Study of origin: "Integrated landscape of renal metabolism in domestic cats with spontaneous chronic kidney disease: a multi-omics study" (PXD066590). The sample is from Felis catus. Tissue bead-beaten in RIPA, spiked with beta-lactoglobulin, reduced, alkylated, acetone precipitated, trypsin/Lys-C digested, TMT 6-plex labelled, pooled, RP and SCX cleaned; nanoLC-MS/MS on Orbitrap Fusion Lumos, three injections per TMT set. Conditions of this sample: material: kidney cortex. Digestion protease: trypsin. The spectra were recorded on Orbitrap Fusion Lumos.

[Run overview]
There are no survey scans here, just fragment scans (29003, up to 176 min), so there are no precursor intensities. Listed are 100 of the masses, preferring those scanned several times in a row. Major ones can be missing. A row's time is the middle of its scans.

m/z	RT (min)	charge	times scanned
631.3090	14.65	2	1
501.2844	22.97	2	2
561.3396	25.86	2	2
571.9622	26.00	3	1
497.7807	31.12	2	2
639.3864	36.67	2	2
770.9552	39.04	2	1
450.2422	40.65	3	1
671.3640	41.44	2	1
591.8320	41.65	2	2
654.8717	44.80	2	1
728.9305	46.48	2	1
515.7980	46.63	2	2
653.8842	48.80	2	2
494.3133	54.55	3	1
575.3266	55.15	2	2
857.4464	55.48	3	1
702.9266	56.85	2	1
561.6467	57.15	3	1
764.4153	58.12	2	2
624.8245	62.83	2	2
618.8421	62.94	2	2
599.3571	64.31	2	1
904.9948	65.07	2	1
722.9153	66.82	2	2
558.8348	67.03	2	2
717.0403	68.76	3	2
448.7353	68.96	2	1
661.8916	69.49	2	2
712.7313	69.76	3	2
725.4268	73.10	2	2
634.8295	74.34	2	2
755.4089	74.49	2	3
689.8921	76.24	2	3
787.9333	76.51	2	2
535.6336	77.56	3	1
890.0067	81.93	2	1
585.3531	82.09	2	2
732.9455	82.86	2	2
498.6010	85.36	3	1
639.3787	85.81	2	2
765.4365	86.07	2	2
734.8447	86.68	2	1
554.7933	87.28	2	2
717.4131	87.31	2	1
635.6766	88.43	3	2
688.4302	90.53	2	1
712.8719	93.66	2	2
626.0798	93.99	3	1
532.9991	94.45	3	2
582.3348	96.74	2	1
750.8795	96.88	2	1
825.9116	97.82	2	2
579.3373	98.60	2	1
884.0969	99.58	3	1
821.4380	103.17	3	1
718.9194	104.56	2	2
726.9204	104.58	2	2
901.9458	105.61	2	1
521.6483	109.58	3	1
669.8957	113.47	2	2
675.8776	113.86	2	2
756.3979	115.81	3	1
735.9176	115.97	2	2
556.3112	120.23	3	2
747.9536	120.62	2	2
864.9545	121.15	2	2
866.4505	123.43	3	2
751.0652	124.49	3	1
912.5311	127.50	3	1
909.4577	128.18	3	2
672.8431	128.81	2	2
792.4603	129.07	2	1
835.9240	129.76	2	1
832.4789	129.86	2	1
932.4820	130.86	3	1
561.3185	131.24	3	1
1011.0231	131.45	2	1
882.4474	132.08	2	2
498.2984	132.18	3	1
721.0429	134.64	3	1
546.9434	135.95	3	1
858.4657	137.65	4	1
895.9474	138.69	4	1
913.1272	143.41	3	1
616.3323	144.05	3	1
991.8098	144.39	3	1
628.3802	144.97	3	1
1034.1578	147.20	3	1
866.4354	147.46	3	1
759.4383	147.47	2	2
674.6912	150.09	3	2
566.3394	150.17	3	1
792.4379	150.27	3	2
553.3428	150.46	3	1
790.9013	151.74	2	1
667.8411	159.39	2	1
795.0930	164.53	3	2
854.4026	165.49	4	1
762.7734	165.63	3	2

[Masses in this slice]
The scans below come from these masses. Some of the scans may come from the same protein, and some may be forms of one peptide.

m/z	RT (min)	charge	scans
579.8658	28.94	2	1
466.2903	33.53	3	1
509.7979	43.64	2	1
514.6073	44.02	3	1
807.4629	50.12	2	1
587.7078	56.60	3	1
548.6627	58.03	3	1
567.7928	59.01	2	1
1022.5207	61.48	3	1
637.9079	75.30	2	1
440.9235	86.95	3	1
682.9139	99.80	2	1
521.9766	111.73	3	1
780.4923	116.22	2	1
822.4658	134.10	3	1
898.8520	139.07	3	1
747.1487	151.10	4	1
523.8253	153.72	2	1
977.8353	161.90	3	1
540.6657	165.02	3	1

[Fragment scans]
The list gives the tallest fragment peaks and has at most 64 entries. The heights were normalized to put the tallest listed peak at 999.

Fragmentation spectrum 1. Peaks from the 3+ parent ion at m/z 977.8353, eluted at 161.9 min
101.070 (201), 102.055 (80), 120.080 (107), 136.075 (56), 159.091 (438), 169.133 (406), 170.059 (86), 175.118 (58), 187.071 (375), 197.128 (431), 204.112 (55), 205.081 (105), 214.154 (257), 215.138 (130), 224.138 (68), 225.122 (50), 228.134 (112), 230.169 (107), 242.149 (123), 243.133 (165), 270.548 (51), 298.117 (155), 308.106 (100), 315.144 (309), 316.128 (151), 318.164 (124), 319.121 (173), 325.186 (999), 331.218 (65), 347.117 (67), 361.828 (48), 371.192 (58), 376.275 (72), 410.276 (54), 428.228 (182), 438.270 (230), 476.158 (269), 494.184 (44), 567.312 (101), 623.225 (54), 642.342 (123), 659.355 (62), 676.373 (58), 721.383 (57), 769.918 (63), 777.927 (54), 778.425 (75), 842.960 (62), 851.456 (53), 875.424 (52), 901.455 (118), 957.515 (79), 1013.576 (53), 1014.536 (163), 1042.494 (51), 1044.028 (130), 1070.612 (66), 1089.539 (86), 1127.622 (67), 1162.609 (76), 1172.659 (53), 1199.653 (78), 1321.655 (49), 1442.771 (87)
Top hit: no reliable match

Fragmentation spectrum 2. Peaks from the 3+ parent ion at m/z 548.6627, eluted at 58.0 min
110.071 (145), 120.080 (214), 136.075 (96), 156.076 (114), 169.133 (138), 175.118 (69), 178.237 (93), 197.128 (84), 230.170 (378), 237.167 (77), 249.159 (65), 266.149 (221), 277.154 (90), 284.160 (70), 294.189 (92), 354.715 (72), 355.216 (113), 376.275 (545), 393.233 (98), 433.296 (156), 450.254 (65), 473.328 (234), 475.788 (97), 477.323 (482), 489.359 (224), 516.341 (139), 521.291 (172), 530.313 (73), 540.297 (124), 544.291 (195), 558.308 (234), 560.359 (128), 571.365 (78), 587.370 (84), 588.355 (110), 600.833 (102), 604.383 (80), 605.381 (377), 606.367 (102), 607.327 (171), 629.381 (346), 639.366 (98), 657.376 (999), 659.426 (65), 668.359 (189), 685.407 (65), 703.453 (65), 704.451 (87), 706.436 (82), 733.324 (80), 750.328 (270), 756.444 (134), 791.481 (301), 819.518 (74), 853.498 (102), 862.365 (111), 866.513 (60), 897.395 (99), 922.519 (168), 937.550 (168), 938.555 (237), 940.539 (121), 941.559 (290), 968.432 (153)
Top hit: [+229.1629]-SGPSVPVSVQTK[+229.1629]
Reliability: confident
From: Wbp11/ELF5/Saf1 N-terminal domain-containing protein (WBP11, A0ABI7ZTX2)
Ions assigned:
110.071 145 n/a
120.080 214 n/a
136.075 96 n/a
156.076 114 n/a
169.133 138 n/a
175.118 69 n/a
178.237 93 n/a
197.128 84 n/a
230.170 378 cleaved tag
237.167 77 n/a
249.159 65 n/a
266.149 221 PSV-H2O internal
277.154 90 n/a
284.160 70 PSV internal
294.189 92 y3-H2O^2+
354.715 72 n/a
355.216 113 n/a
376.275 545 y1
393.233 98 n/a
433.296 156 n/a
450.254 65 n/a
473.328 234 n/a
475.788 97 n/a
477.323 482 y2
489.359 224 n/a
516.341 139 n/a
521.291 172 n/a
530.313 73 a4
540.297 124 b4-H2O
544.291 195 n/a
558.308 234 b4
560.359 128 n/a
571.365 78 n/a
587.370 84 y3-H2O
588.355 110 y3-NH3
600.833 102 n/a
604.383 80 n/a
605.381 377 y3
606.367 102 n/a
607.327 171 n/a
629.381 346 a5
639.366 98 b5-H2O
657.376 999 b5
659.426 65 n/a
668.359 189 n/a
685.407 65 n/a
703.453 65 n/a
704.451 87 y4
706.436 82 n/a
733.324 80 n/a
750.328 270 n/a
756.444 134 n/a
791.481 301 y5
819.518 74 n/a
853.498 102 b7
862.365 111 n/a
866.513 60 n/a
897.395 99 n/a
922.519 168 b8-H2O
937.550 168 n/a
938.555 237 n/a
940.539 121 n/a
941.559 290 n/a
968.432 153 n/a

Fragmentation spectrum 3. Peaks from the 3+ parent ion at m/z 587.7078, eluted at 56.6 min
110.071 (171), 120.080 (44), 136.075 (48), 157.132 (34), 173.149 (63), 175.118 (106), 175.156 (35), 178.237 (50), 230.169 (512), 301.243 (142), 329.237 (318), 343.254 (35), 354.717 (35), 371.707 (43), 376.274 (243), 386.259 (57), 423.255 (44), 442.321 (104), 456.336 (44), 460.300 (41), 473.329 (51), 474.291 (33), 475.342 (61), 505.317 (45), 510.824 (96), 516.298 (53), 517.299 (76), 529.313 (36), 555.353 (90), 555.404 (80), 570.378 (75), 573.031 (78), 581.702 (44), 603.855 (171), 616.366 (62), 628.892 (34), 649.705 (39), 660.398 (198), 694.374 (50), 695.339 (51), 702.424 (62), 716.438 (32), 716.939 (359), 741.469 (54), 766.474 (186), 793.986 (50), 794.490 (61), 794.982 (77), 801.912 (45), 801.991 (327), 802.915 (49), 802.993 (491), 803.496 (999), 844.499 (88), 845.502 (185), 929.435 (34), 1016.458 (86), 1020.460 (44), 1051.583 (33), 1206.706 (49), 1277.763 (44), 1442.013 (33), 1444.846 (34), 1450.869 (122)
Top hit: [+229.1629]-VLLGETGK[+229.1629]EK[+229.1629]
Reliability: confident
From: Small ribosomal subunit protein uS17 (RPS11, A0ABI8AHD1)
Ions assigned:
110.071 171 n/a
120.080 44 n/a
136.075 48 n/a
157.132 34 n/a
173.149 63 n/a
175.118 106 n/a
175.156 35 n/a
178.237 50 n/a
230.169 512 cleaved tag
301.243 142 a1
329.237 318 b1
343.254 35 n/a
354.717 35 n/a
371.707 43 n/a
376.274 243 y1
386.259 57 n/a
423.255 44 n/a
442.321 104 b2
456.336 44 n/a
460.300 41 y4^2+
473.329 51 n/a
474.291 33 n/a
475.342 61 n/a
505.317 45 y2
510.824 96 y5^2+
516.298 53 n/a
517.299 76 n/a
529.313 36 n/a
555.353 90 n/a
555.404 80 b3
570.378 75 n/a
573.031 78 n/a
581.702 44 precursor-H2O^3+
603.855 171 y7^2+
616.366 62 n/a
628.892 34 n/a
649.705 39 n/a
660.398 198 y8^2+
694.374 50 n/a
695.339 51 n/a
702.424 62 n/a
716.438 32 n/a
716.939 359 y9^2+
741.469 54 b5
766.474 186 n/a
793.986 50 n/a
794.490 61 n/a
794.982 77 n/a
801.912 45 n/a
801.991 327 n/a
802.915 49 n/a
802.993 491 n/a
803.496 999 n/a
844.499 88 n/a
845.502 185 n/a
929.435 34 n/a
1016.458 86 n/a
1020.460 44 n/a
1051.583 33 n/a
1206.706 49 y7
1277.763 44 n/a
1442.013 33 n/a
1444.846 34 n/a
1450.869 122 n/a

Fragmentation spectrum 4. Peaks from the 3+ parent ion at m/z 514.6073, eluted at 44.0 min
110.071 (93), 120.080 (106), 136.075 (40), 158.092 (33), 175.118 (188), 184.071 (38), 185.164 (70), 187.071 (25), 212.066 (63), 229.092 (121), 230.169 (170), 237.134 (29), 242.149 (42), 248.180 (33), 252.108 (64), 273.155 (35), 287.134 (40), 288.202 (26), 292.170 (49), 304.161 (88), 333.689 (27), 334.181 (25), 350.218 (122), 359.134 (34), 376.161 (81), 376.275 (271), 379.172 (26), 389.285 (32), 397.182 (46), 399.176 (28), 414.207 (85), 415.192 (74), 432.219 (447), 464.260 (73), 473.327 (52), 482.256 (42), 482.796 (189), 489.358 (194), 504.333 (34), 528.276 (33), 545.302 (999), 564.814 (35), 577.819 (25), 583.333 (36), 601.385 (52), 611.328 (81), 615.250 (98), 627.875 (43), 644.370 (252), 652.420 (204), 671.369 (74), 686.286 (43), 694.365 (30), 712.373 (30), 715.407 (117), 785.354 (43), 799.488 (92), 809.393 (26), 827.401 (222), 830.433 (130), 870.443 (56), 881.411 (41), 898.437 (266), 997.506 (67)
Top hit: LVHNFTDAVIQER
Reliability: confident
From: Cytochrome P450 family 4 subfamily F member 3 (CYP4F3, A0ABI8AG90)
Ions assigned:
110.071 93 imm(H)
120.080 106 imm(F)
136.075 40 n/a
158.092 33 y1-NH3
175.118 188 y1
184.071 38 n/a
185.164 70 a2
187.071 25 DA internal
212.066 63 n/a
229.092 121 n/a
230.169 170 n/a
237.134 29 VH internal
242.149 42 IQ internal
248.180 33 n/a
252.108 64 HN internal
273.155 35 y4^2+
287.134 40 y2-NH3
288.202 26 n/a
292.170 49 n/a
304.161 88 y2
333.689 27 n/a
334.181 25 n/a
350.218 122 b3
359.134 34 n/a
376.161 81 n/a
376.275 271 n/a
379.172 26 n/a
389.285 32 n/a
397.182 46 n/a
399.176 28 HNF internal
414.207 85 b7^2+
415.192 74 y3-NH3
432.219 447 y3
464.260 73 b4
473.327 52 n/a
482.256 42 n/a
482.796 189 n/a
489.358 194 n/a
504.333 34 n/a
528.276 33 y4-NH3
545.302 999 y4
564.814 35 n/a
577.819 25 n/a
583.333 36 a5
601.385 52 n/a
611.328 81 b5
615.250 98 n/a
627.875 43 n/a
644.370 252 y5
652.420 204 n/a
671.369 74 n/a
686.286 43 n/a
694.365 30 b6-H2O
712.373 30 b6
715.407 117 y6
785.354 43 n/a
799.488 92 n/a
809.393 26 b7-H2O
827.401 222 b7
830.433 130 y7
870.443 56 a8
881.411 41 b8-NH3
898.437 266 b8
997.506 67 b9

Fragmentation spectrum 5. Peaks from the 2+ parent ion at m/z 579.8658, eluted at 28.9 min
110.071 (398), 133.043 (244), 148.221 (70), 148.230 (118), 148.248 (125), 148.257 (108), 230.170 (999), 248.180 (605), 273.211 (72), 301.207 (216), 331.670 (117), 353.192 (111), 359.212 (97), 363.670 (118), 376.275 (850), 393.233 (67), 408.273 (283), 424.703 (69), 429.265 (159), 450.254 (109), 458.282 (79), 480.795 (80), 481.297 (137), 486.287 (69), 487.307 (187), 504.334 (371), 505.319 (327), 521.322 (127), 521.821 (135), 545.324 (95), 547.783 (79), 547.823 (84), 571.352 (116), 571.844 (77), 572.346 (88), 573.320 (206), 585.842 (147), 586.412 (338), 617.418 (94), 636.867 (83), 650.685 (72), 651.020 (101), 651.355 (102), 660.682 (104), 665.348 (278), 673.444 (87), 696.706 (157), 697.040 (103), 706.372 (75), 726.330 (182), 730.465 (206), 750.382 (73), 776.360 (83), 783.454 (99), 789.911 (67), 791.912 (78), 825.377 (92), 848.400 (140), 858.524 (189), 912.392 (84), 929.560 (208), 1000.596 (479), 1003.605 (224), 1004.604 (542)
Top hit: [+229.1629]-AQGSPLK[+229.1629]
Reliability: confident
From: A kinase-anchoring proteins AKAP-5 and AKAP-12 calmodulin (CaM)-binding domain-containing protein (AKAP12, A0ABI7Y1Y1)
Ions assigned:
110.071 398 n/a
133.043 244 n/a
148.221 70 n/a
148.230 118 n/a
148.248 125 n/a
148.257 108 n/a
230.170 999 cleaved tag
248.180 605 n/a
273.211 72 a1
301.207 216 b1
331.670 117 n/a
353.192 111 n/a
359.212 97 n/a
363.670 118 n/a
376.275 850 y1
393.233 67 n/a
408.273 283 n/a
424.703 69 n/a
429.265 159 b2
450.254 109 n/a
458.282 79 n/a
480.795 80 n/a
481.297 137 n/a
486.287 69 b3
487.307 187 n/a
504.334 371 n/a
505.319 327 n/a
521.322 127 n/a
521.821 135 n/a
545.324 95 a4
547.783 79 n/a
547.823 84 n/a
571.352 116 precursor-NH3^2+
571.844 77 n/a
572.346 88 n/a
573.320 206 b4
585.842 147 n/a
586.412 338 y3
617.418 94 n/a
636.867 83 n/a
650.685 72 n/a
651.020 101 n/a
651.355 102 n/a
660.682 104 n/a
665.348 278 n/a
673.444 87 y4
696.706 157 n/a
697.040 103 n/a
706.372 75 n/a
726.330 182 n/a
730.465 206 y5
750.382 73 n/a
776.360 83 n/a
783.454 99 b6
789.911 67 n/a
791.912 78 n/a
825.377 92 n/a
848.400 140 n/a
858.524 189 y6
912.392 84 n/a
929.560 208 n/a
1000.596 479 n/a
1003.605 224 n/a
1004.604 542 n/a

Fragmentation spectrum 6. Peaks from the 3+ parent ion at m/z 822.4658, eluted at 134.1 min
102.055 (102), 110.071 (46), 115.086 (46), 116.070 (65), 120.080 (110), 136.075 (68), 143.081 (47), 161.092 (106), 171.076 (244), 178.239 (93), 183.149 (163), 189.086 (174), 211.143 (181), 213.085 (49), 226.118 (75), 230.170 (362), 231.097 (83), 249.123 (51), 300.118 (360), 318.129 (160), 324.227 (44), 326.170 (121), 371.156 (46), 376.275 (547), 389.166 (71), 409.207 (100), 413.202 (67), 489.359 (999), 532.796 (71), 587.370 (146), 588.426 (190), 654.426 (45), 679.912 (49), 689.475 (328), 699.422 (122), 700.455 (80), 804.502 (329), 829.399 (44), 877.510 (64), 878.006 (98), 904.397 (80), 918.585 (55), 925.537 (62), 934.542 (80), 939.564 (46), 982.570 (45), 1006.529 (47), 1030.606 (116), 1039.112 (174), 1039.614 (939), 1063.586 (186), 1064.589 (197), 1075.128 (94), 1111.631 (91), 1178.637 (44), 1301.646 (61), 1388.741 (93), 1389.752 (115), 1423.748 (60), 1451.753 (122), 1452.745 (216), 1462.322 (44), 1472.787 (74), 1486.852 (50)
Top hit: STEAPLIIRPDSGNPLDTVLK[+229.1629]
Reliability: confident
From: Nicotinamide phosphoribosyltransferase (NAMPT, A0ABI7XB65)
Ions assigned:
102.055 102 imm(E)
110.071 46 n/a
115.086 46 n/a
116.070 65 n/a
120.080 110 n/a
136.075 68 n/a
143.081 47 n/a
161.092 106 a2
171.076 244 b2-H2O
178.239 93 n/a
183.149 163 PL-CO internal
189.086 174 b2
211.143 181 PL internal
213.085 49 PD internal
226.118 75 n/a
230.170 362 cleaved tag
231.097 83 TE internal
249.123 51 n/a
300.118 360 b3-H2O
318.129 160 b3
324.227 44 PLI internal
326.170 121 PLD internal
371.156 46 b4-H2O
376.275 547 y1
389.166 71 b4
409.207 100 n/a
413.202 67 n/a
489.359 999 y2
532.796 71 n/a
587.370 146 n/a
588.426 190 y3
654.426 45 n/a
679.912 49 n/a
689.475 328 y4
699.422 122 n/a
700.455 80 n/a
804.502 329 y5
829.399 44 n/a
877.510 64 y14^2+
878.006 98 y14^2+ iso1
904.397 80 n/a
918.585 55 n/a
925.537 62 y15-NH3^2+
934.542 80 n/a
939.564 46 n/a
982.570 45 n/a
1006.529 47 n/a
1030.606 116 y17-NH3^2+
1039.112 174 y17^2+
1039.614 939 n/a
1063.586 186 n/a
1064.589 197 n/a
1075.128 94 n/a
1111.631 91 n/a
1178.637 44 n/a
1301.646 61 n/a
1388.741 93 n/a
1389.752 115 n/a
1423.748 60 a14
1451.753 122 b14
1452.745 216 n/a
1462.322 44 n/a
1472.787 74 n/a
1486.852 50 n/a

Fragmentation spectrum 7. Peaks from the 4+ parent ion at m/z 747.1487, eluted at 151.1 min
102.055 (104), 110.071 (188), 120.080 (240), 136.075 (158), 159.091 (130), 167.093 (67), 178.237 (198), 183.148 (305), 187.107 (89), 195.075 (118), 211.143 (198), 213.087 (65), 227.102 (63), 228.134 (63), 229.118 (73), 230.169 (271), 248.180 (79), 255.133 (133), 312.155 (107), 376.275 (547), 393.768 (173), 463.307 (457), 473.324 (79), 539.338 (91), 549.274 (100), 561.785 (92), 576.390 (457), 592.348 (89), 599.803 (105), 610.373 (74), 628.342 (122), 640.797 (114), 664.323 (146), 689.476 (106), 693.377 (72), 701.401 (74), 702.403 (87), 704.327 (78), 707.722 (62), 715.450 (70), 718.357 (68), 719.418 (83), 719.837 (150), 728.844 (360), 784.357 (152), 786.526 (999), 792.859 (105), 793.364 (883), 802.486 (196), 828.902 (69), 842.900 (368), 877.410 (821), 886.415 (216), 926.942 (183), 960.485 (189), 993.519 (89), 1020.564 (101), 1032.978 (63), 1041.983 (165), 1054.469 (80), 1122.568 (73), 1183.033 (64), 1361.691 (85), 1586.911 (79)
Top hit: [+229.1629]-MEEVLEHTEEEVSVETVPILSK[+229.1629]
Reliability: confident
From: A kinase-anchoring proteins AKAP-5 and AKAP-12 calmodulin (CaM)-binding domain-containing protein (AKAP12, A0ABI7Y1Y1)
Ions assigned:
102.055 104 imm(E)
110.071 188 imm(H)
120.080 240 n/a
136.075 158 n/a
159.091 130 n/a
167.093 67 n/a
178.237 198 n/a
183.148 305 PI-CO internal
187.107 89 VS internal
195.075 118 n/a
211.143 198 PI internal
213.087 65 n/a
227.102 63 n/a
228.134 63 n/a
229.118 73 EV internal
230.169 271 cleaved tag
248.180 79 n/a
255.133 133 n/a
312.155 107 n/a
376.275 547 y1
393.768 173 y5^2+
463.307 457 y2
473.324 79 n/a
539.338 91 n/a
549.274 100 b7^2+
561.785 92 n/a
576.390 457 y3
592.348 89 n/a
599.803 105 b8^2+
610.373 74 n/a
628.342 122 n/a
640.797 114 n/a
664.323 146 b9^2+
689.476 106 y4
693.377 72 n/a
701.401 74 n/a
702.403 87 n/a
704.327 78 n/a
707.722 62 n/a
715.450 70 n/a
718.357 68 b4
719.418 83 n/a
719.837 150 b10-H2O^2+
728.844 360 b10^2+
784.357 152 b11-H2O^2+
786.526 999 y5
792.859 105 n/a
793.364 883 b11^2+
802.486 196 n/a
828.902 69 n/a
842.900 368 b12^2+
877.410 821 b13-H2O^2+
886.415 216 b13^2+
926.942 183 b14-H2O^2+
960.485 189 b6
993.519 89 n/a
1020.564 101 n/a
1032.978 63 n/a
1041.983 165 b16-H2O^2+
1054.469 80 n/a
1122.568 73 n/a
1183.033 64 n/a
1361.691 85 n/a
1586.911 79 n/a

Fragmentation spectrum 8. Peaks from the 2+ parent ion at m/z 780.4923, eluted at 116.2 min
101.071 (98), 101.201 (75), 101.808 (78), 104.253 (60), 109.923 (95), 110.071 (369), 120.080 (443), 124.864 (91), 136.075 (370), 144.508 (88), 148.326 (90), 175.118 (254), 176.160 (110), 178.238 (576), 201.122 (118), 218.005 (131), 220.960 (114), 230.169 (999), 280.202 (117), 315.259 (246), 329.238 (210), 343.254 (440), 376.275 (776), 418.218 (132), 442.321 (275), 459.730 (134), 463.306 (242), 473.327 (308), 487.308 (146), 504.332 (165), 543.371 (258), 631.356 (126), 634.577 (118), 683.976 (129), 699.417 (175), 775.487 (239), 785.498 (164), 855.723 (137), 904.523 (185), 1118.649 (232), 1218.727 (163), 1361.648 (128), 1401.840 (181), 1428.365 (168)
Top hit: [+229.1629]-LVTLETGIQK[+229.1629]
Reliability: confident
From: PH domain-containing protein (PHLDB1, A0ABI8A001)
Ions assigned:
101.071 98 imm(Q)
101.201 75 n/a
101.808 78 n/a
104.253 60 n/a
109.923 95 n/a
110.071 369 n/a
120.080 443 n/a
124.864 91 n/a
136.075 370 n/a
144.508 88 n/a
148.326 90 n/a
175.118 254 n/a
176.160 110 n/a
178.238 576 n/a
201.122 118 n/a
218.005 131 n/a
220.960 114 n/a
230.169 999 cleaved tag
280.202 117 n/a
315.259 246 a1
329.238 210 n/a
343.254 440 b1
376.275 776 y1
418.218 132 n/a
442.321 275 b2
459.730 134 n/a
463.306 242 n/a
473.327 308 n/a
487.308 146 y2-NH3
504.332 165 y2
543.371 258 b3
631.356 126 n/a
634.577 118 n/a
683.976 129 n/a
699.417 175 n/a
775.487 239 y5
785.498 164 b5
855.723 137 n/a
904.523 185 y6
1118.649 232 y8
1218.727 163 n/a
1361.648 128 n/a
1401.840 181 n/a
1428.365 168 n/a

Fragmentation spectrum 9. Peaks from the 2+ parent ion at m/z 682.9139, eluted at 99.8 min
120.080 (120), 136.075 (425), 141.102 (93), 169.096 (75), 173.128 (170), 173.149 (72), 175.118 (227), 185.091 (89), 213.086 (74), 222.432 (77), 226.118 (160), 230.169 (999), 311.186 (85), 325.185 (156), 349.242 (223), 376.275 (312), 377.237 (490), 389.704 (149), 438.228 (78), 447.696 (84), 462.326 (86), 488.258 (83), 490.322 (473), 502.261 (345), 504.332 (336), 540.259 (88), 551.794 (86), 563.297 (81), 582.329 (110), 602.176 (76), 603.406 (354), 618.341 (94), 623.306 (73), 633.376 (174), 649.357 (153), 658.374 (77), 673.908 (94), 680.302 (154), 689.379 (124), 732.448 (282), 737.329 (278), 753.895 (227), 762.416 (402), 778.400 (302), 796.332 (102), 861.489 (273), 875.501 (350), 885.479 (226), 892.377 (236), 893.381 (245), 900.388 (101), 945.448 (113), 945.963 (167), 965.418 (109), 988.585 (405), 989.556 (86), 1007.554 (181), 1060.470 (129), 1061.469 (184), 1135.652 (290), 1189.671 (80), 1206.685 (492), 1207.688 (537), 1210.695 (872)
Top hit: [+229.1629]-FIELEQK[+229.1629]
Reliability: possible
Not ruled out: [+229.1629]-IFLEEQK[+229.1629] (unlikely)
Ions assigned under the best match:
120.080 120 imm(F)
136.075 425 n/a
141.102 93 n/a
169.096 75 n/a
173.128 170 n/a
173.149 72 n/a
175.118 227 n/a
185.091 89 n/a
213.086 74 n/a
222.432 77 n/a
226.118 160 n/a
230.169 999 cleaved tag
311.186 85 n/a
325.185 156 n/a
349.242 223 a1
376.275 312 y1
377.237 490 b1
389.704 149 n/a
438.228 78 n/a
447.696 84 n/a
462.326 86 a2
488.258 83 n/a
490.322 473 b2
502.261 345 n/a
504.332 336 y2
540.259 88 n/a
551.794 86 n/a
563.297 81 n/a
582.329 110 n/a
602.176 76 n/a
603.406 354 n/a
618.341 94 n/a
623.306 73 n/a
633.376 174 y3
649.357 153 n/a
658.374 77 n/a
673.908 94 precursor-H2O^2+
680.302 154 n/a
689.379 124 n/a
732.448 282 b4
737.329 278 n/a
753.895 227 n/a
762.416 402 n/a
778.400 302 n/a
796.332 102 n/a
861.489 273 b5
875.501 350 y5
885.479 226 n/a
892.377 236 n/a
893.381 245 n/a
900.388 101 n/a
945.448 113 n/a
945.963 167 n/a
965.418 109 n/a
988.585 405 y6
989.556 86 b6
1007.554 181 n/a
1060.470 129 n/a
1061.469 184 n/a
1135.652 290 n/a
1189.671 80 n/a
1206.685 492 n/a
1207.688 537 n/a
1210.695 872 n/a

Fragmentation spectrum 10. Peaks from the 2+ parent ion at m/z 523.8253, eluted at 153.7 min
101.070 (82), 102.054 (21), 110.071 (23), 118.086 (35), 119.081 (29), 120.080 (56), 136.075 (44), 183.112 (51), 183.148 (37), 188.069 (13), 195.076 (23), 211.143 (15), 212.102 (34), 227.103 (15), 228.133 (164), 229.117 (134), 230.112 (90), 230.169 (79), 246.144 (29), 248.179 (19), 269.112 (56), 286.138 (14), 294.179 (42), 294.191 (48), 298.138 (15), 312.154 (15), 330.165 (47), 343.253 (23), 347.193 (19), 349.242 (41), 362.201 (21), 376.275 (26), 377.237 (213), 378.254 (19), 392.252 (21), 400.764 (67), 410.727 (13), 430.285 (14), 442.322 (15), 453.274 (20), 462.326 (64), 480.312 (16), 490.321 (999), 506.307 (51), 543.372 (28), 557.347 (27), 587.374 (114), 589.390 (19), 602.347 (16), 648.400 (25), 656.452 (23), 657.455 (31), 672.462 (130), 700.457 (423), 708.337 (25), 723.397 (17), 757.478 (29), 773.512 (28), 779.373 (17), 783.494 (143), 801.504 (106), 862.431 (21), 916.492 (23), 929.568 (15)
Top hit: not identified

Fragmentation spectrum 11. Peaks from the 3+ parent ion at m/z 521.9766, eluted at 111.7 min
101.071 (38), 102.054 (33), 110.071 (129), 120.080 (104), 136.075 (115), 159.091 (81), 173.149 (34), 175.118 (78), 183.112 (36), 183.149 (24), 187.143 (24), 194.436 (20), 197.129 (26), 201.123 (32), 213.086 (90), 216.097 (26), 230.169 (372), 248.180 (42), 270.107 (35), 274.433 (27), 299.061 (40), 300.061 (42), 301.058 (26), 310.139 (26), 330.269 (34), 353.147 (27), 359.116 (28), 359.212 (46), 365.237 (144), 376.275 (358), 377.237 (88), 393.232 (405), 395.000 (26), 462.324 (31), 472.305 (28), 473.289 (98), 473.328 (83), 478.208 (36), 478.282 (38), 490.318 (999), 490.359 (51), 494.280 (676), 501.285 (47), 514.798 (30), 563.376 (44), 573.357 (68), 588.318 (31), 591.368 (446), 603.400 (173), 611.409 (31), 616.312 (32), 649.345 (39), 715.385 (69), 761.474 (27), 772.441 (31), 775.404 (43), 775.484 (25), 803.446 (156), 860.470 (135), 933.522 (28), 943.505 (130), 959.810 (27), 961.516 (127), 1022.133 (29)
Top hit: [+229.1629]-FLTPDGTINK[+229.1629]
Reliability: confident
From: Cytochrome P450 1A1 (CYP1A1, Q5KQT7)
Ions assigned:
101.071 38 n/a
102.054 33 n/a
110.071 129 n/a
120.080 104 imm(F)
136.075 115 n/a
159.091 81 n/a
173.149 34 n/a
175.118 78 n/a
183.112 36 n/a
183.149 24 n/a
187.143 24 n/a
194.436 20 n/a
197.129 26 n/a
201.123 32 n/a
213.086 90 PD internal
216.097 26 n/a
230.169 372 cleaved tag
248.180 42 n/a
270.107 35 PDG internal
274.433 27 n/a
299.061 40 n/a
300.061 42 n/a
301.058 26 n/a
310.139 26 n/a
330.269 34 n/a
353.147 27 n/a
359.116 28 n/a
359.212 46 n/a
365.237 144 n/a
376.275 358 y1
377.237 88 b1
393.232 405 n/a
395.000 26 n/a
462.324 31 a2
472.305 28 y2-H2O
473.289 98 y2-NH3
473.328 83 n/a
478.208 36 n/a
478.282 38 n/a
490.318 999 b2
490.359 51 n/a
494.280 676 n/a
501.285 47 n/a
514.798 30 n/a
563.376 44 a3
573.357 68 b3-H2O
588.318 31 n/a
591.368 446 b3
603.400 173 y3
611.409 31 n/a
616.312 32 n/a
649.345 39 n/a
715.385 69 n/a
761.474 27 y5
772.441 31 n/a
775.404 43 n/a
775.484 25 n/a
803.446 156 b5
860.470 135 b6
933.522 28 a7
943.505 130 b7-H2O
959.810 27 n/a
961.516 127 b7
1022.133 29 n/a

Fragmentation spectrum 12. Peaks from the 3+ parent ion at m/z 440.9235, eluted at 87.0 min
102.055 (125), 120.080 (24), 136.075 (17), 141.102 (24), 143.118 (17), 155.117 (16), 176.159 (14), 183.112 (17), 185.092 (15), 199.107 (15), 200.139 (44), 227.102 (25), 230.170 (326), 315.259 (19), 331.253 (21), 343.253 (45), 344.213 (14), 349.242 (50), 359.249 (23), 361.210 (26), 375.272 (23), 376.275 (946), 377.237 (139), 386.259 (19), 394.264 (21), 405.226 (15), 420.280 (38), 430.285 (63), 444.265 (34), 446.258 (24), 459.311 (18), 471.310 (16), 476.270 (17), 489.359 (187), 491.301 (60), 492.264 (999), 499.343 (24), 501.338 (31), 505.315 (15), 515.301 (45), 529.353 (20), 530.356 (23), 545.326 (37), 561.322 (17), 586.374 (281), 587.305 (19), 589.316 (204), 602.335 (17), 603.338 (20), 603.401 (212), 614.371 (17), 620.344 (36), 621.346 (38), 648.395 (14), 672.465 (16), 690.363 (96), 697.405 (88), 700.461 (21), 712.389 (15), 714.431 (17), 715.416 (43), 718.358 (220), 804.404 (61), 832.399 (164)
Top hit: [+229.1629]-FDPENIK[+229.1629]
Reliability: probable
From: Cytochrome P450 family 4 subfamily F member 3 (CYP4F3, A0ABI8AG90)
Ions assigned:
102.055 125 imm(E)
120.080 24 imm(F)
136.075 17 n/a
141.102 24 n/a
143.118 17 n/a
155.117 16 n/a
176.159 14 n/a
183.112 17 n/a
185.092 15 n/a
199.107 15 PE-CO internal
200.139 44 n/a
227.102 25 PE internal
230.170 326 cleaved tag
315.259 19 n/a
331.253 21 n/a
343.253 45 n/a
344.213 14 n/a
349.242 50 a1
359.249 23 y1-NH3
361.210 26 n/a
375.272 23 n/a
376.275 946 y1
377.237 139 b1
386.259 19 n/a
394.264 21 n/a
405.226 15 n/a
420.280 38 n/a
430.285 63 n/a
444.265 34 n/a
446.258 24 n/a
459.311 18 n/a
471.310 16 n/a
476.270 17 n/a
489.359 187 y2
491.301 60 n/a
492.264 999 b2
499.343 24 n/a
501.338 31 n/a
505.315 15 n/a
515.301 45 n/a
529.353 20 n/a
530.356 23 n/a
545.326 37 n/a
561.322 17 a3
586.374 281 y3-NH3
587.305 19 n/a
589.316 204 b3
602.335 17 n/a
603.338 20 n/a
603.401 212 y3
614.371 17 n/a
620.344 36 n/a
621.346 38 n/a
648.395 14 n/a
672.465 16 n/a
690.363 96 a4
697.405 88 n/a
700.461 21 n/a
712.389 15 n/a
714.431 17 y4-H2O
715.416 43 y4-NH3
718.358 220 b4
804.404 61 a5
832.399 164 b5

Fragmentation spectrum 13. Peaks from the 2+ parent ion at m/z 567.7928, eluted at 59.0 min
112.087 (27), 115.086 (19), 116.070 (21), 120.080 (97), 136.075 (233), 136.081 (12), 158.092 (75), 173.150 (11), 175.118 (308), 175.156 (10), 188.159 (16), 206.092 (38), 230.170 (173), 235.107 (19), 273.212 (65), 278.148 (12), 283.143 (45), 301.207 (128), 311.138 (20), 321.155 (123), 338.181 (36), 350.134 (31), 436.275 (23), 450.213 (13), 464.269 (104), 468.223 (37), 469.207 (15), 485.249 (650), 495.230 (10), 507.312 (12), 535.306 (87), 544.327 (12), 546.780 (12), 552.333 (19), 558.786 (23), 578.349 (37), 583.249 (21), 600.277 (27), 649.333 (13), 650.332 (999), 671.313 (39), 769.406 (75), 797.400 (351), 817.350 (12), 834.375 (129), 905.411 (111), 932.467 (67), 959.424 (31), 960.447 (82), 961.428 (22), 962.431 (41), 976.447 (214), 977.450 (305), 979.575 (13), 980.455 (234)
Top hit: [+229.1629]-AYADFYR
Reliability: confident
From: Cytochrome c oxidase subunit 6C (A0ABI7Y279)
Ions assigned:
112.087 27 imm(R-NH3)
115.086 19 n/a
116.070 21 n/a
120.080 97 imm(F)
136.075 233 imm(Y)
136.081 12 n/a
158.092 75 y1-NH3
173.150 11 n/a
175.118 308 y1
175.156 10 n/a
188.159 16 n/a
206.092 38 n/a
230.170 173 cleaved tag
235.107 19 YA internal
273.212 65 a1
278.148 12 n/a
283.143 45 FY-CO internal
301.207 128 b1
311.138 20 FY internal
321.155 123 y2-NH3
338.181 36 y2
350.134 31 YAD internal
436.275 23 a2
450.213 13 n/a
464.269 104 b2
468.223 37 y3-NH3
469.207 15 n/a
485.249 650 y3
495.230 10 n/a
507.312 12 a3
535.306 87 b3
544.327 12 n/a
546.780 12 n/a
552.333 19 n/a
558.786 23 precursor-H2O^2+
578.349 37 n/a
583.249 21 y4-NH3
600.277 27 y4
649.333 13 n/a
650.332 999 b4
671.313 39 y5
769.406 75 a5
797.400 351 b5
817.350 12 y6-NH3
834.375 129 y6
905.411 111 n/a
932.467 67 n/a
959.424 31 n/a
960.447 82 n/a
961.428 22 n/a
962.431 41 n/a
976.447 214 n/a
977.450 305 n/a
979.575 13 n/a
980.455 234 n/a

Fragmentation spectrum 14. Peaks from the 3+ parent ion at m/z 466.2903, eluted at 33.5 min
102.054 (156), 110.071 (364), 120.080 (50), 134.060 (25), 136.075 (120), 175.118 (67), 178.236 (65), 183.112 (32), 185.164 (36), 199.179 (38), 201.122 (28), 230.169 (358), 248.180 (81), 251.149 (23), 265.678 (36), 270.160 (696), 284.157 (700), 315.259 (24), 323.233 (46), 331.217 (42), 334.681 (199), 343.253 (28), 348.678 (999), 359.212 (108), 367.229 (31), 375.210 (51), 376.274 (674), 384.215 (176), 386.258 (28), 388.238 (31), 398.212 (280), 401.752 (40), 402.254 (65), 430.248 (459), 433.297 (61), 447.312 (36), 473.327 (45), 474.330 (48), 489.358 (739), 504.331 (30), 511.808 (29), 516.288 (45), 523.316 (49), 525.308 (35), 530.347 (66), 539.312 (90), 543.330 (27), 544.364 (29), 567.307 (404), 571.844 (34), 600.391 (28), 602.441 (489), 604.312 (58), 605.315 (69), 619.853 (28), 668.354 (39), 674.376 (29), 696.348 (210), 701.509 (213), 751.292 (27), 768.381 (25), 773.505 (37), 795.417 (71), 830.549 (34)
Top hit: [+229.1629]-EAHEVILK[+229.1629]
Reliability: confident
From: glutathione transferase (A0ABI7ZEN0)
Ions assigned:
102.054 156 imm(E)
110.071 364 imm(H)
120.080 50 n/a
134.060 25 n/a
136.075 120 n/a
175.118 67 n/a
178.236 65 n/a
183.112 32 n/a
185.164 36 n/a
199.179 38 n/a
201.122 28 n/a
230.169 358 cleaved tag
248.180 81 n/a
251.149 23 n/a
265.678 36 n/a
270.160 696 n/a
284.157 700 b3^2+
315.259 24 n/a
323.233 46 n/a
331.217 42 a1
334.681 199 n/a
343.253 28 n/a
348.678 999 b4^2+
359.212 108 b1
367.229 31 n/a
375.210 51 n/a
376.274 674 y1
384.215 176 n/a
386.258 28 n/a
388.238 31 n/a
398.212 280 b5^2+
401.752 40 n/a
402.254 65 a2
430.248 459 b2
433.297 61 n/a
447.312 36 n/a
473.327 45 n/a
474.330 48 n/a
489.358 739 y2
504.331 30 n/a
511.808 29 n/a
516.288 45 n/a
523.316 49 n/a
525.308 35 n/a
530.347 66 n/a
539.312 90 a3
543.330 27 n/a
544.364 29 n/a
567.307 404 b3
571.844 34 n/a
600.391 28 n/a
602.441 489 y3
604.312 58 n/a
605.315 69 n/a
619.853 28 n/a
668.354 39 a4
674.376 29 n/a
696.348 210 b4
701.509 213 y4
751.292 27 n/a
768.381 25 n/a
773.505 37 n/a
795.417 71 b5
830.549 34 y5

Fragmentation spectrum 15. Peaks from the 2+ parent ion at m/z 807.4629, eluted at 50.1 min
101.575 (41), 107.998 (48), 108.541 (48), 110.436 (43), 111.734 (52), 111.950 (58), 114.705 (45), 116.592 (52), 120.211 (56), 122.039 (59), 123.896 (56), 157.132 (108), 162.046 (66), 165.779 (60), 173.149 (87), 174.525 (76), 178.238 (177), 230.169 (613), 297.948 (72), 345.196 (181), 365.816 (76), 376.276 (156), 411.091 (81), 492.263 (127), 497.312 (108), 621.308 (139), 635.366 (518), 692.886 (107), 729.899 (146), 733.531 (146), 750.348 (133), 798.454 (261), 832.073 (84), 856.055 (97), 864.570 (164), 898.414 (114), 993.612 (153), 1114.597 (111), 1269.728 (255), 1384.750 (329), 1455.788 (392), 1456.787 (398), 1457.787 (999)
Top hit: [+229.1629]-DFEEMK[+229.1629]K[+229.1629]
Reliability: confident
From: Cytochrome c oxidase subunit 6C (A0ABI7Y279)
Ions assigned:
101.575 41 n/a
107.998 48 n/a
108.541 48 n/a
110.436 43 n/a
111.734 52 n/a
111.950 58 n/a
114.705 45 n/a
116.592 52 n/a
120.211 56 n/a
122.039 59 n/a
123.896 56 n/a
157.132 108 n/a
162.046 66 n/a
165.779 60 n/a
173.149 87 n/a
174.525 76 n/a
178.238 177 n/a
230.169 613 cleaved tag
297.948 72 n/a
345.196 181 b1
365.816 76 n/a
376.276 156 y1
411.091 81 n/a
492.263 127 b2
497.312 108 y4^2+
621.308 139 b3
635.366 518 y6^2+
692.886 107 n/a
729.899 146 n/a
733.531 146 y2
750.348 133 b4
798.454 261 precursor-H2O^2+
832.073 84 n/a
856.055 97 n/a
864.570 164 y3
898.414 114 n/a
993.612 153 y4
1114.597 111 n/a
1269.728 255 y6
1384.750 329 n/a
1455.788 392 n/a
1456.787 398 n/a
1457.787 999 n/a

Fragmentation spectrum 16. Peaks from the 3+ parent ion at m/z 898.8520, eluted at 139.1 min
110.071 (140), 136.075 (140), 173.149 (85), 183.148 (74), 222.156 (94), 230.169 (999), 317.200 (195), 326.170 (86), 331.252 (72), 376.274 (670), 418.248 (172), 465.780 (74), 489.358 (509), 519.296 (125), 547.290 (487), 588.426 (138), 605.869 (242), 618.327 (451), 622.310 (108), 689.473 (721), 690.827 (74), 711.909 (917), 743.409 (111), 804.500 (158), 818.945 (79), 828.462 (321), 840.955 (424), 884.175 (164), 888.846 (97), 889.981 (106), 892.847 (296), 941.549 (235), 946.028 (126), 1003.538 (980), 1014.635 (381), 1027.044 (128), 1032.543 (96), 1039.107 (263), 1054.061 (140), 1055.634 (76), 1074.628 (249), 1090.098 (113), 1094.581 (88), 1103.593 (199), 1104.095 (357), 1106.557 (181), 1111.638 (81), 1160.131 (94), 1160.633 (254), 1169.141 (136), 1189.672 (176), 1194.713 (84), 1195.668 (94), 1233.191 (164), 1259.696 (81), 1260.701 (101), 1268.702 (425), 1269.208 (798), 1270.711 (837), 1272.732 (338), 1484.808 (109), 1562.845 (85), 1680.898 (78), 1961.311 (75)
Relative to scan 6, this peptide measures about 229.16 Da heavier. Shared peaks include that scan's y1, y2, y3, y4, y5 and y17^2+. Shifted by that mass: that scan's b2 to 418.25, b3 to 547.29, b4 to 618.33, b14 to 1680.90.
Top hit: [+229.1629]-STEAPLIIRPDSGNPLDTVLK[+229.1629]
Reliability: confident
From: Nicotinamide phosphoribosyltransferase (NAMPT, A0ABI7XB65)
Ions assigned:
110.071 140 n/a
136.075 140 n/a
173.149 85 n/a
183.148 74 n/a
222.156 94 n/a
230.169 999 cleaved tag
317.200 195 b1
326.170 86 PLD internal
331.252 72 n/a
376.274 670 y1
418.248 172 b2
465.780 74 n/a
489.358 509 y2
519.296 125 a3
547.290 487 b3
588.426 138 y3
605.869 242 b9^2+
618.327 451 b4
622.310 108 n/a
689.473 721 y4
690.827 74 n/a
711.909 917 b11^2+
743.409 111 n/a
804.500 158 y5
818.945 79 n/a
828.462 321 b6
840.955 424 b14^2+
884.175 164 n/a
888.846 97 n/a
889.981 106 n/a
892.847 296 precursor-H2O^3+
941.549 235 b7
946.028 126 b16^2+
1003.538 980 b17^2+
1014.635 381 y7
1027.044 128 n/a
1032.543 96 n/a
1039.107 263 y17^2+
1054.061 140 b18^2+
1055.634 76 n/a
1074.628 249 y18^2+
1090.098 113 n/a
1094.581 88 b19-H2O^2+
1103.593 199 b19^2+
1104.095 357 b19^2+ iso1
1106.557 181 n/a
1111.638 81 n/a
1160.131 94 b20^2+
1160.633 254 b20^2+ iso1
1169.141 136 n/a
1189.672 176 y20^2+
1194.713 84 n/a
1195.668 94 n/a
1233.191 164 n/a
1259.696 81 n/a
1260.701 101 n/a
1268.702 425 n/a
1269.208 798 n/a
1270.711 837 n/a
1272.732 338 y10
1484.808 109 y12
1562.845 85 n/a
1680.898 78 b14
1961.311 75 n/a

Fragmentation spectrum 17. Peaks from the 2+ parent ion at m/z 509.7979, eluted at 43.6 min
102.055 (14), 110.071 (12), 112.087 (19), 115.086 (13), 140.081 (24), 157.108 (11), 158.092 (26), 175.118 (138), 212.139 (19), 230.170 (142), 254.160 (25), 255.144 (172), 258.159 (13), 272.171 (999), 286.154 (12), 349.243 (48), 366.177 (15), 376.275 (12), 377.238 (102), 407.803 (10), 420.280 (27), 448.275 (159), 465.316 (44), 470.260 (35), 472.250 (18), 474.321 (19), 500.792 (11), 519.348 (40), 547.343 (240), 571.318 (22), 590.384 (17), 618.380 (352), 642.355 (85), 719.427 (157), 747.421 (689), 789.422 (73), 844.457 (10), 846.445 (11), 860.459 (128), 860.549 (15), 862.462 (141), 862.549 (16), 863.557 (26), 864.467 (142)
Top hit: [+229.1629]-FAVAEPR
Reliability: confident
From: Cytochrome c oxidase subunit 6C (A0ABI7Y279)
Ions assigned:
102.055 14 imm(E)
110.071 12 n/a
112.087 19 imm(R-NH3)
115.086 13 n/a
140.081 24 n/a
157.108 11 y1-H2O
158.092 26 y1-NH3
175.118 138 y1
212.139 19 n/a
230.170 142 cleaved tag
254.160 25 y2-H2O
255.144 172 y2-NH3
258.159 13 n/a
272.171 999 y2
286.154 12 n/a
349.243 48 a1
366.177 15 n/a
376.275 12 n/a
377.238 102 b1
407.803 10 n/a
420.280 27 a2
448.275 159 b2
465.316 44 n/a
470.260 35 n/a
472.250 18 y4
474.321 19 n/a
500.792 11 precursor-H2O^2+
519.348 40 a3
547.343 240 b3
571.318 22 y5
590.384 17 a4
618.380 352 b4
642.355 85 y6
719.427 157 a5
747.421 689 b5
789.422 73 n/a
844.457 10 n/a
846.445 11 n/a
860.459 128 n/a
860.549 15 n/a
862.462 141 n/a
862.549 16 n/a
863.557 26 n/a
864.467 142 n/a

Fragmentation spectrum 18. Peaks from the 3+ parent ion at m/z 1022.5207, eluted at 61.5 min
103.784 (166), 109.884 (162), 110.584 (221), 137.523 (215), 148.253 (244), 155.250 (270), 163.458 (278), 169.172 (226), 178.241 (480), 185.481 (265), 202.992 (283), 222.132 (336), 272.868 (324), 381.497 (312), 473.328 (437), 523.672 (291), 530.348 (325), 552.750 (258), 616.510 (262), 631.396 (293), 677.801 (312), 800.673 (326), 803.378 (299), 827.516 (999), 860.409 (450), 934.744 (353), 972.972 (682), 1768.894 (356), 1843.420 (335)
Top hit: [+229.1629]-REQGYTPSGTGNQNPAGMYPVTGPK[+229.1629]
Reliability: probable
From: LIM zinc-binding domain-containing protein (LPP, A0ABI8AAJ6)
Ions assigned:
103.784 166 n/a
109.884 162 n/a
110.584 221 n/a
137.523 215 n/a
148.253 244 n/a
155.250 270 n/a
163.458 278 n/a
169.172 226 n/a
178.241 480 n/a
185.481 265 n/a
202.992 283 n/a
222.132 336 n/a
272.868 324 n/a
381.497 312 n/a
473.328 437 y2
523.672 291 n/a
530.348 325 y3
552.750 258 n/a
616.510 262 n/a
631.396 293 y4
677.801 312 n/a
800.673 326 n/a
803.378 299 n/a
827.516 999 y6
860.409 450 b14^2+
934.744 353 n/a
972.972 682 b17^2+
1768.894 356 n/a
1843.420 335 n/a

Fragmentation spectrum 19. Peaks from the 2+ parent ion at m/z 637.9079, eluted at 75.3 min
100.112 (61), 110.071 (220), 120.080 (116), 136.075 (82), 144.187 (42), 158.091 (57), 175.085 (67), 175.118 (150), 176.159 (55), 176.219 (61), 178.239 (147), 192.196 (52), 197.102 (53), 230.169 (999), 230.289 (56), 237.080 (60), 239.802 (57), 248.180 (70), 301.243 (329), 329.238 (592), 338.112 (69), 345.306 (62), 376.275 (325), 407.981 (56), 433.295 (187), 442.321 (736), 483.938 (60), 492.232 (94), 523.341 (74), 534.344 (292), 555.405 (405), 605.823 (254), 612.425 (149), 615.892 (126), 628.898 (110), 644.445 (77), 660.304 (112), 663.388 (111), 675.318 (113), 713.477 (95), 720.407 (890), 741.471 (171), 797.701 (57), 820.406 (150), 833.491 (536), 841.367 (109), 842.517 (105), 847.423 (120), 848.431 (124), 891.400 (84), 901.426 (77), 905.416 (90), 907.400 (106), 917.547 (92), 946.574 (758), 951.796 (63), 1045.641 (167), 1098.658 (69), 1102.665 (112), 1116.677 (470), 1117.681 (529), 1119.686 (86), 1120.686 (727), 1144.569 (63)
Against scan 3, the neutral mass is about 486.30 Da lighter. The peaks in common include that scan's b1, b2, b3, b5 and y1. Shifted by that mass: that scan's y7 to 720.41 (y5 here).
Top hit: [+229.1629]-VLLGETGK[+229.1629]
Reliability: confident
From: Small ribosomal subunit protein uS17 (RPS11, A0ABI8AHD1)
Ions assigned:
100.112 61 n/a
110.071 220 n/a
120.080 116 n/a
136.075 82 n/a
144.187 42 n/a
158.091 57 n/a
175.085 67 n/a
175.118 150 n/a
176.159 55 n/a
176.219 61 n/a
178.239 147 n/a
192.196 52 n/a
197.102 53 n/a
230.169 999 cleaved tag
230.289 56 n/a
237.080 60 n/a
239.802 57 n/a
248.180 70 n/a
301.243 329 a1
329.238 592 b1
338.112 69 n/a
345.306 62 n/a
376.275 325 y1
407.981 56 n/a
433.295 187 y2
442.321 736 b2
483.938 60 n/a
492.232 94 n/a
523.341 74 n/a
534.344 292 y3
555.405 405 b3
605.823 254 n/a
612.425 149 b4
615.892 126 n/a
628.898 110 precursor-H2O^2+
644.445 77 n/a
660.304 112 n/a
663.388 111 y4
675.318 113 n/a
713.477 95 a5
720.407 890 y5
741.471 171 b5
797.701 57 n/a
820.406 150 n/a
833.491 536 y6
841.367 109 n/a
842.517 105 b6
847.423 120 n/a
848.431 124 n/a
891.400 84 n/a
901.426 77 n/a
905.416 90 n/a
907.400 106 n/a
917.547 92 n/a
946.574 758 y7
951.796 63 n/a
1045.641 167 n/a
1098.658 69 n/a
1102.665 112 n/a
1116.677 470 n/a
1117.681 529 n/a
1119.686 86 n/a
1120.686 727 n/a
1144.569 63 n/a

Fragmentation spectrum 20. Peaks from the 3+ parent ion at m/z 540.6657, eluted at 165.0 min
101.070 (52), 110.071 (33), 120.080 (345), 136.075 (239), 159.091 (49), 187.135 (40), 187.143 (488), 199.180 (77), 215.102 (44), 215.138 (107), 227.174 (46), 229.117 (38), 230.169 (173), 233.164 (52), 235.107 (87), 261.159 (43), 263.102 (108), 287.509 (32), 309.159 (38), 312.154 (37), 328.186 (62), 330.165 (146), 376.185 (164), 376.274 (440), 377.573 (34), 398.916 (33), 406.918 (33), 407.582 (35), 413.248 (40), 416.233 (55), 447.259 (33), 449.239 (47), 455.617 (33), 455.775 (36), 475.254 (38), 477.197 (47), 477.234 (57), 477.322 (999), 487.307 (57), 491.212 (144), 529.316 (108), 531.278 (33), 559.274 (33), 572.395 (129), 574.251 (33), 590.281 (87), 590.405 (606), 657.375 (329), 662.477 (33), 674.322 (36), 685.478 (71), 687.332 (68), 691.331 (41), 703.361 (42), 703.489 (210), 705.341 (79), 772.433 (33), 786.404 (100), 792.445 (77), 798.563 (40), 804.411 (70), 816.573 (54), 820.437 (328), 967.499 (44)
Top hit: TLDFIDVLLLTK[+229.1629]
Reliability: confident
From: Cytochrome P450 family 4 subfamily F member 3 (CYP4F3, A0ABI8AG90)
Ions assigned:
101.070 52 n/a
110.071 33 n/a
120.080 345 imm(F)
136.075 239 n/a
159.091 49 n/a
187.135 40 n/a
187.143 488 a2
199.180 77 LL-CO internal
215.102 44 DV internal
215.138 107 b2
227.174 46 LL internal
229.117 38 LD internal
230.169 173 cleaved tag
233.164 52 FI-CO internal
235.107 87 DF-CO internal
261.159 43 FI internal
263.102 108 DF internal
287.509 32 n/a
309.159 38 n/a
312.154 37 b3-H2O
328.186 62 IDV internal
330.165 146 b3
376.185 164 LDF internal
376.274 440 y1
377.573 34 n/a
398.916 33 n/a
406.918 33 n/a
407.582 35 n/a
413.248 40 n/a
416.233 55 n/a
447.259 33 n/a
449.239 47 a4
455.617 33 n/a
455.775 36 n/a
475.254 38 FIDV internal
477.197 47 n/a
477.234 57 b4
477.322 999 y2
487.307 57 n/a
491.212 144 DFID internal
529.316 108 n/a
531.278 33 n/a
559.274 33 n/a
572.395 129 y3-H2O
574.251 33 n/a
590.281 87 n/a
590.405 606 y3
657.375 329 n/a
662.477 33 n/a
674.322 36 n/a
685.478 71 y4-H2O
687.332 68 b6-H2O
691.331 41 n/a
703.361 42 n/a
703.489 210 y4
705.341 79 b6
772.433 33 n/a
786.404 100 b7-H2O
792.445 77 n/a
798.563 40 y5-H2O
804.411 70 b7
816.573 54 y5
820.437 328 n/a
967.499 44 n/a

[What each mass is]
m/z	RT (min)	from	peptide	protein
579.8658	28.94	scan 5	[+229.1629]-AQGSPLK[+229.1629]	AKAP12
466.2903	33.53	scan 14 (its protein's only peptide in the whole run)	[+229.1629]-EAHEVILK[+229.1629]	glutathione transferase (A0ABI7ZEN0) (rests on one peptide)
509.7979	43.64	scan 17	[+229.1629]-FAVAEPR	Cytochrome c oxidase subunit 6C (A0ABI7Y279)
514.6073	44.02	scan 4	LVHNFTDAVIQER	CYP4F3
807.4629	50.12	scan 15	[+229.1629]-DFEEMK[+229.1629]K[+229.1629]	Cytochrome c oxidase subunit 6C (A0ABI7Y279)
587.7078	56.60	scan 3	[+229.1629]-VLLGETGK[+229.1629]EK[+229.1629]	RPS11
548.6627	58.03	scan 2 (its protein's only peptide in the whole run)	[+229.1629]-SGPSVPVSVQTK[+229.1629]	WBP11 (rests on one peptide)
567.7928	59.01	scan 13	[+229.1629]-AYADFYR	Cytochrome c oxidase subunit 6C (A0ABI7Y279)
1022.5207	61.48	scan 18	[+229.1629]-REQGYTPSGTGNQNPAGMYPVTGPK[+229.1629]	LPP
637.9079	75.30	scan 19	[+229.1629]-VLLGETGK[+229.1629]	RPS11
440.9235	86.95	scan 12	[+229.1629]-FDPENIK[+229.1629]	CYP4F3
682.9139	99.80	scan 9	[+229.1629]-FIELEQK[+229.1629] (only a guess)	-
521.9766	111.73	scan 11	[+229.1629]-FLTPDGTINK[+229.1629]	CYP1A1
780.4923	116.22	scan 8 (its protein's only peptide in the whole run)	[+229.1629]-LVTLETGIQK[+229.1629]	PHLDB1 (rests on one peptide)
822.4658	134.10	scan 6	STEAPLIIRPDSGNPLDTVLK[+229.1629]	NAMPT
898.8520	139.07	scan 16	[+229.1629]-STEAPLIIRPDSGNPLDTVLK[+229.1629]	NAMPT
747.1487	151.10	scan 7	[+229.1629]-MEEVLEHTEEEVSVETVPILSK[+229.1629]	AKAP12
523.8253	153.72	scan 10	unknown	-
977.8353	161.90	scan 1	unknown	-
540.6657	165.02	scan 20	TLDFIDVLLLTK[+229.1629]	CYP4F3

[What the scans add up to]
- Scans 3 and 19: 2 peptides of Small ribosomal subunit protein uS17 (RPS11, A0ABI8AHD1). These scans cover residues 23-32 of its 158 residues.
- Scans 4, 12 and 20: 3 peptides of Cytochrome P450 family 4 subfamily F member 3 (CYP4F3, A0ABI8AG90). These scans cover residues 260-272, 293-304 and 443-449 of its 522 residues.
- Scans 5 and 7: 2 peptides of A kinase-anchoring proteins AKAP-5 and AKAP-12 calmodulin (CaM)-binding domain-containing protein (AKAP12, A0ABI7Y1Y1). These scans cover residues 406-412 and 1137-1158 of its 1675 residues.
- Scans 13, 15 and 17: 3 peptides of Cytochrome c oxidase subunit 6C (A0ABI7Y279). These scans cover residues 48-54, 57-63 and 70-76 of its 84 residues.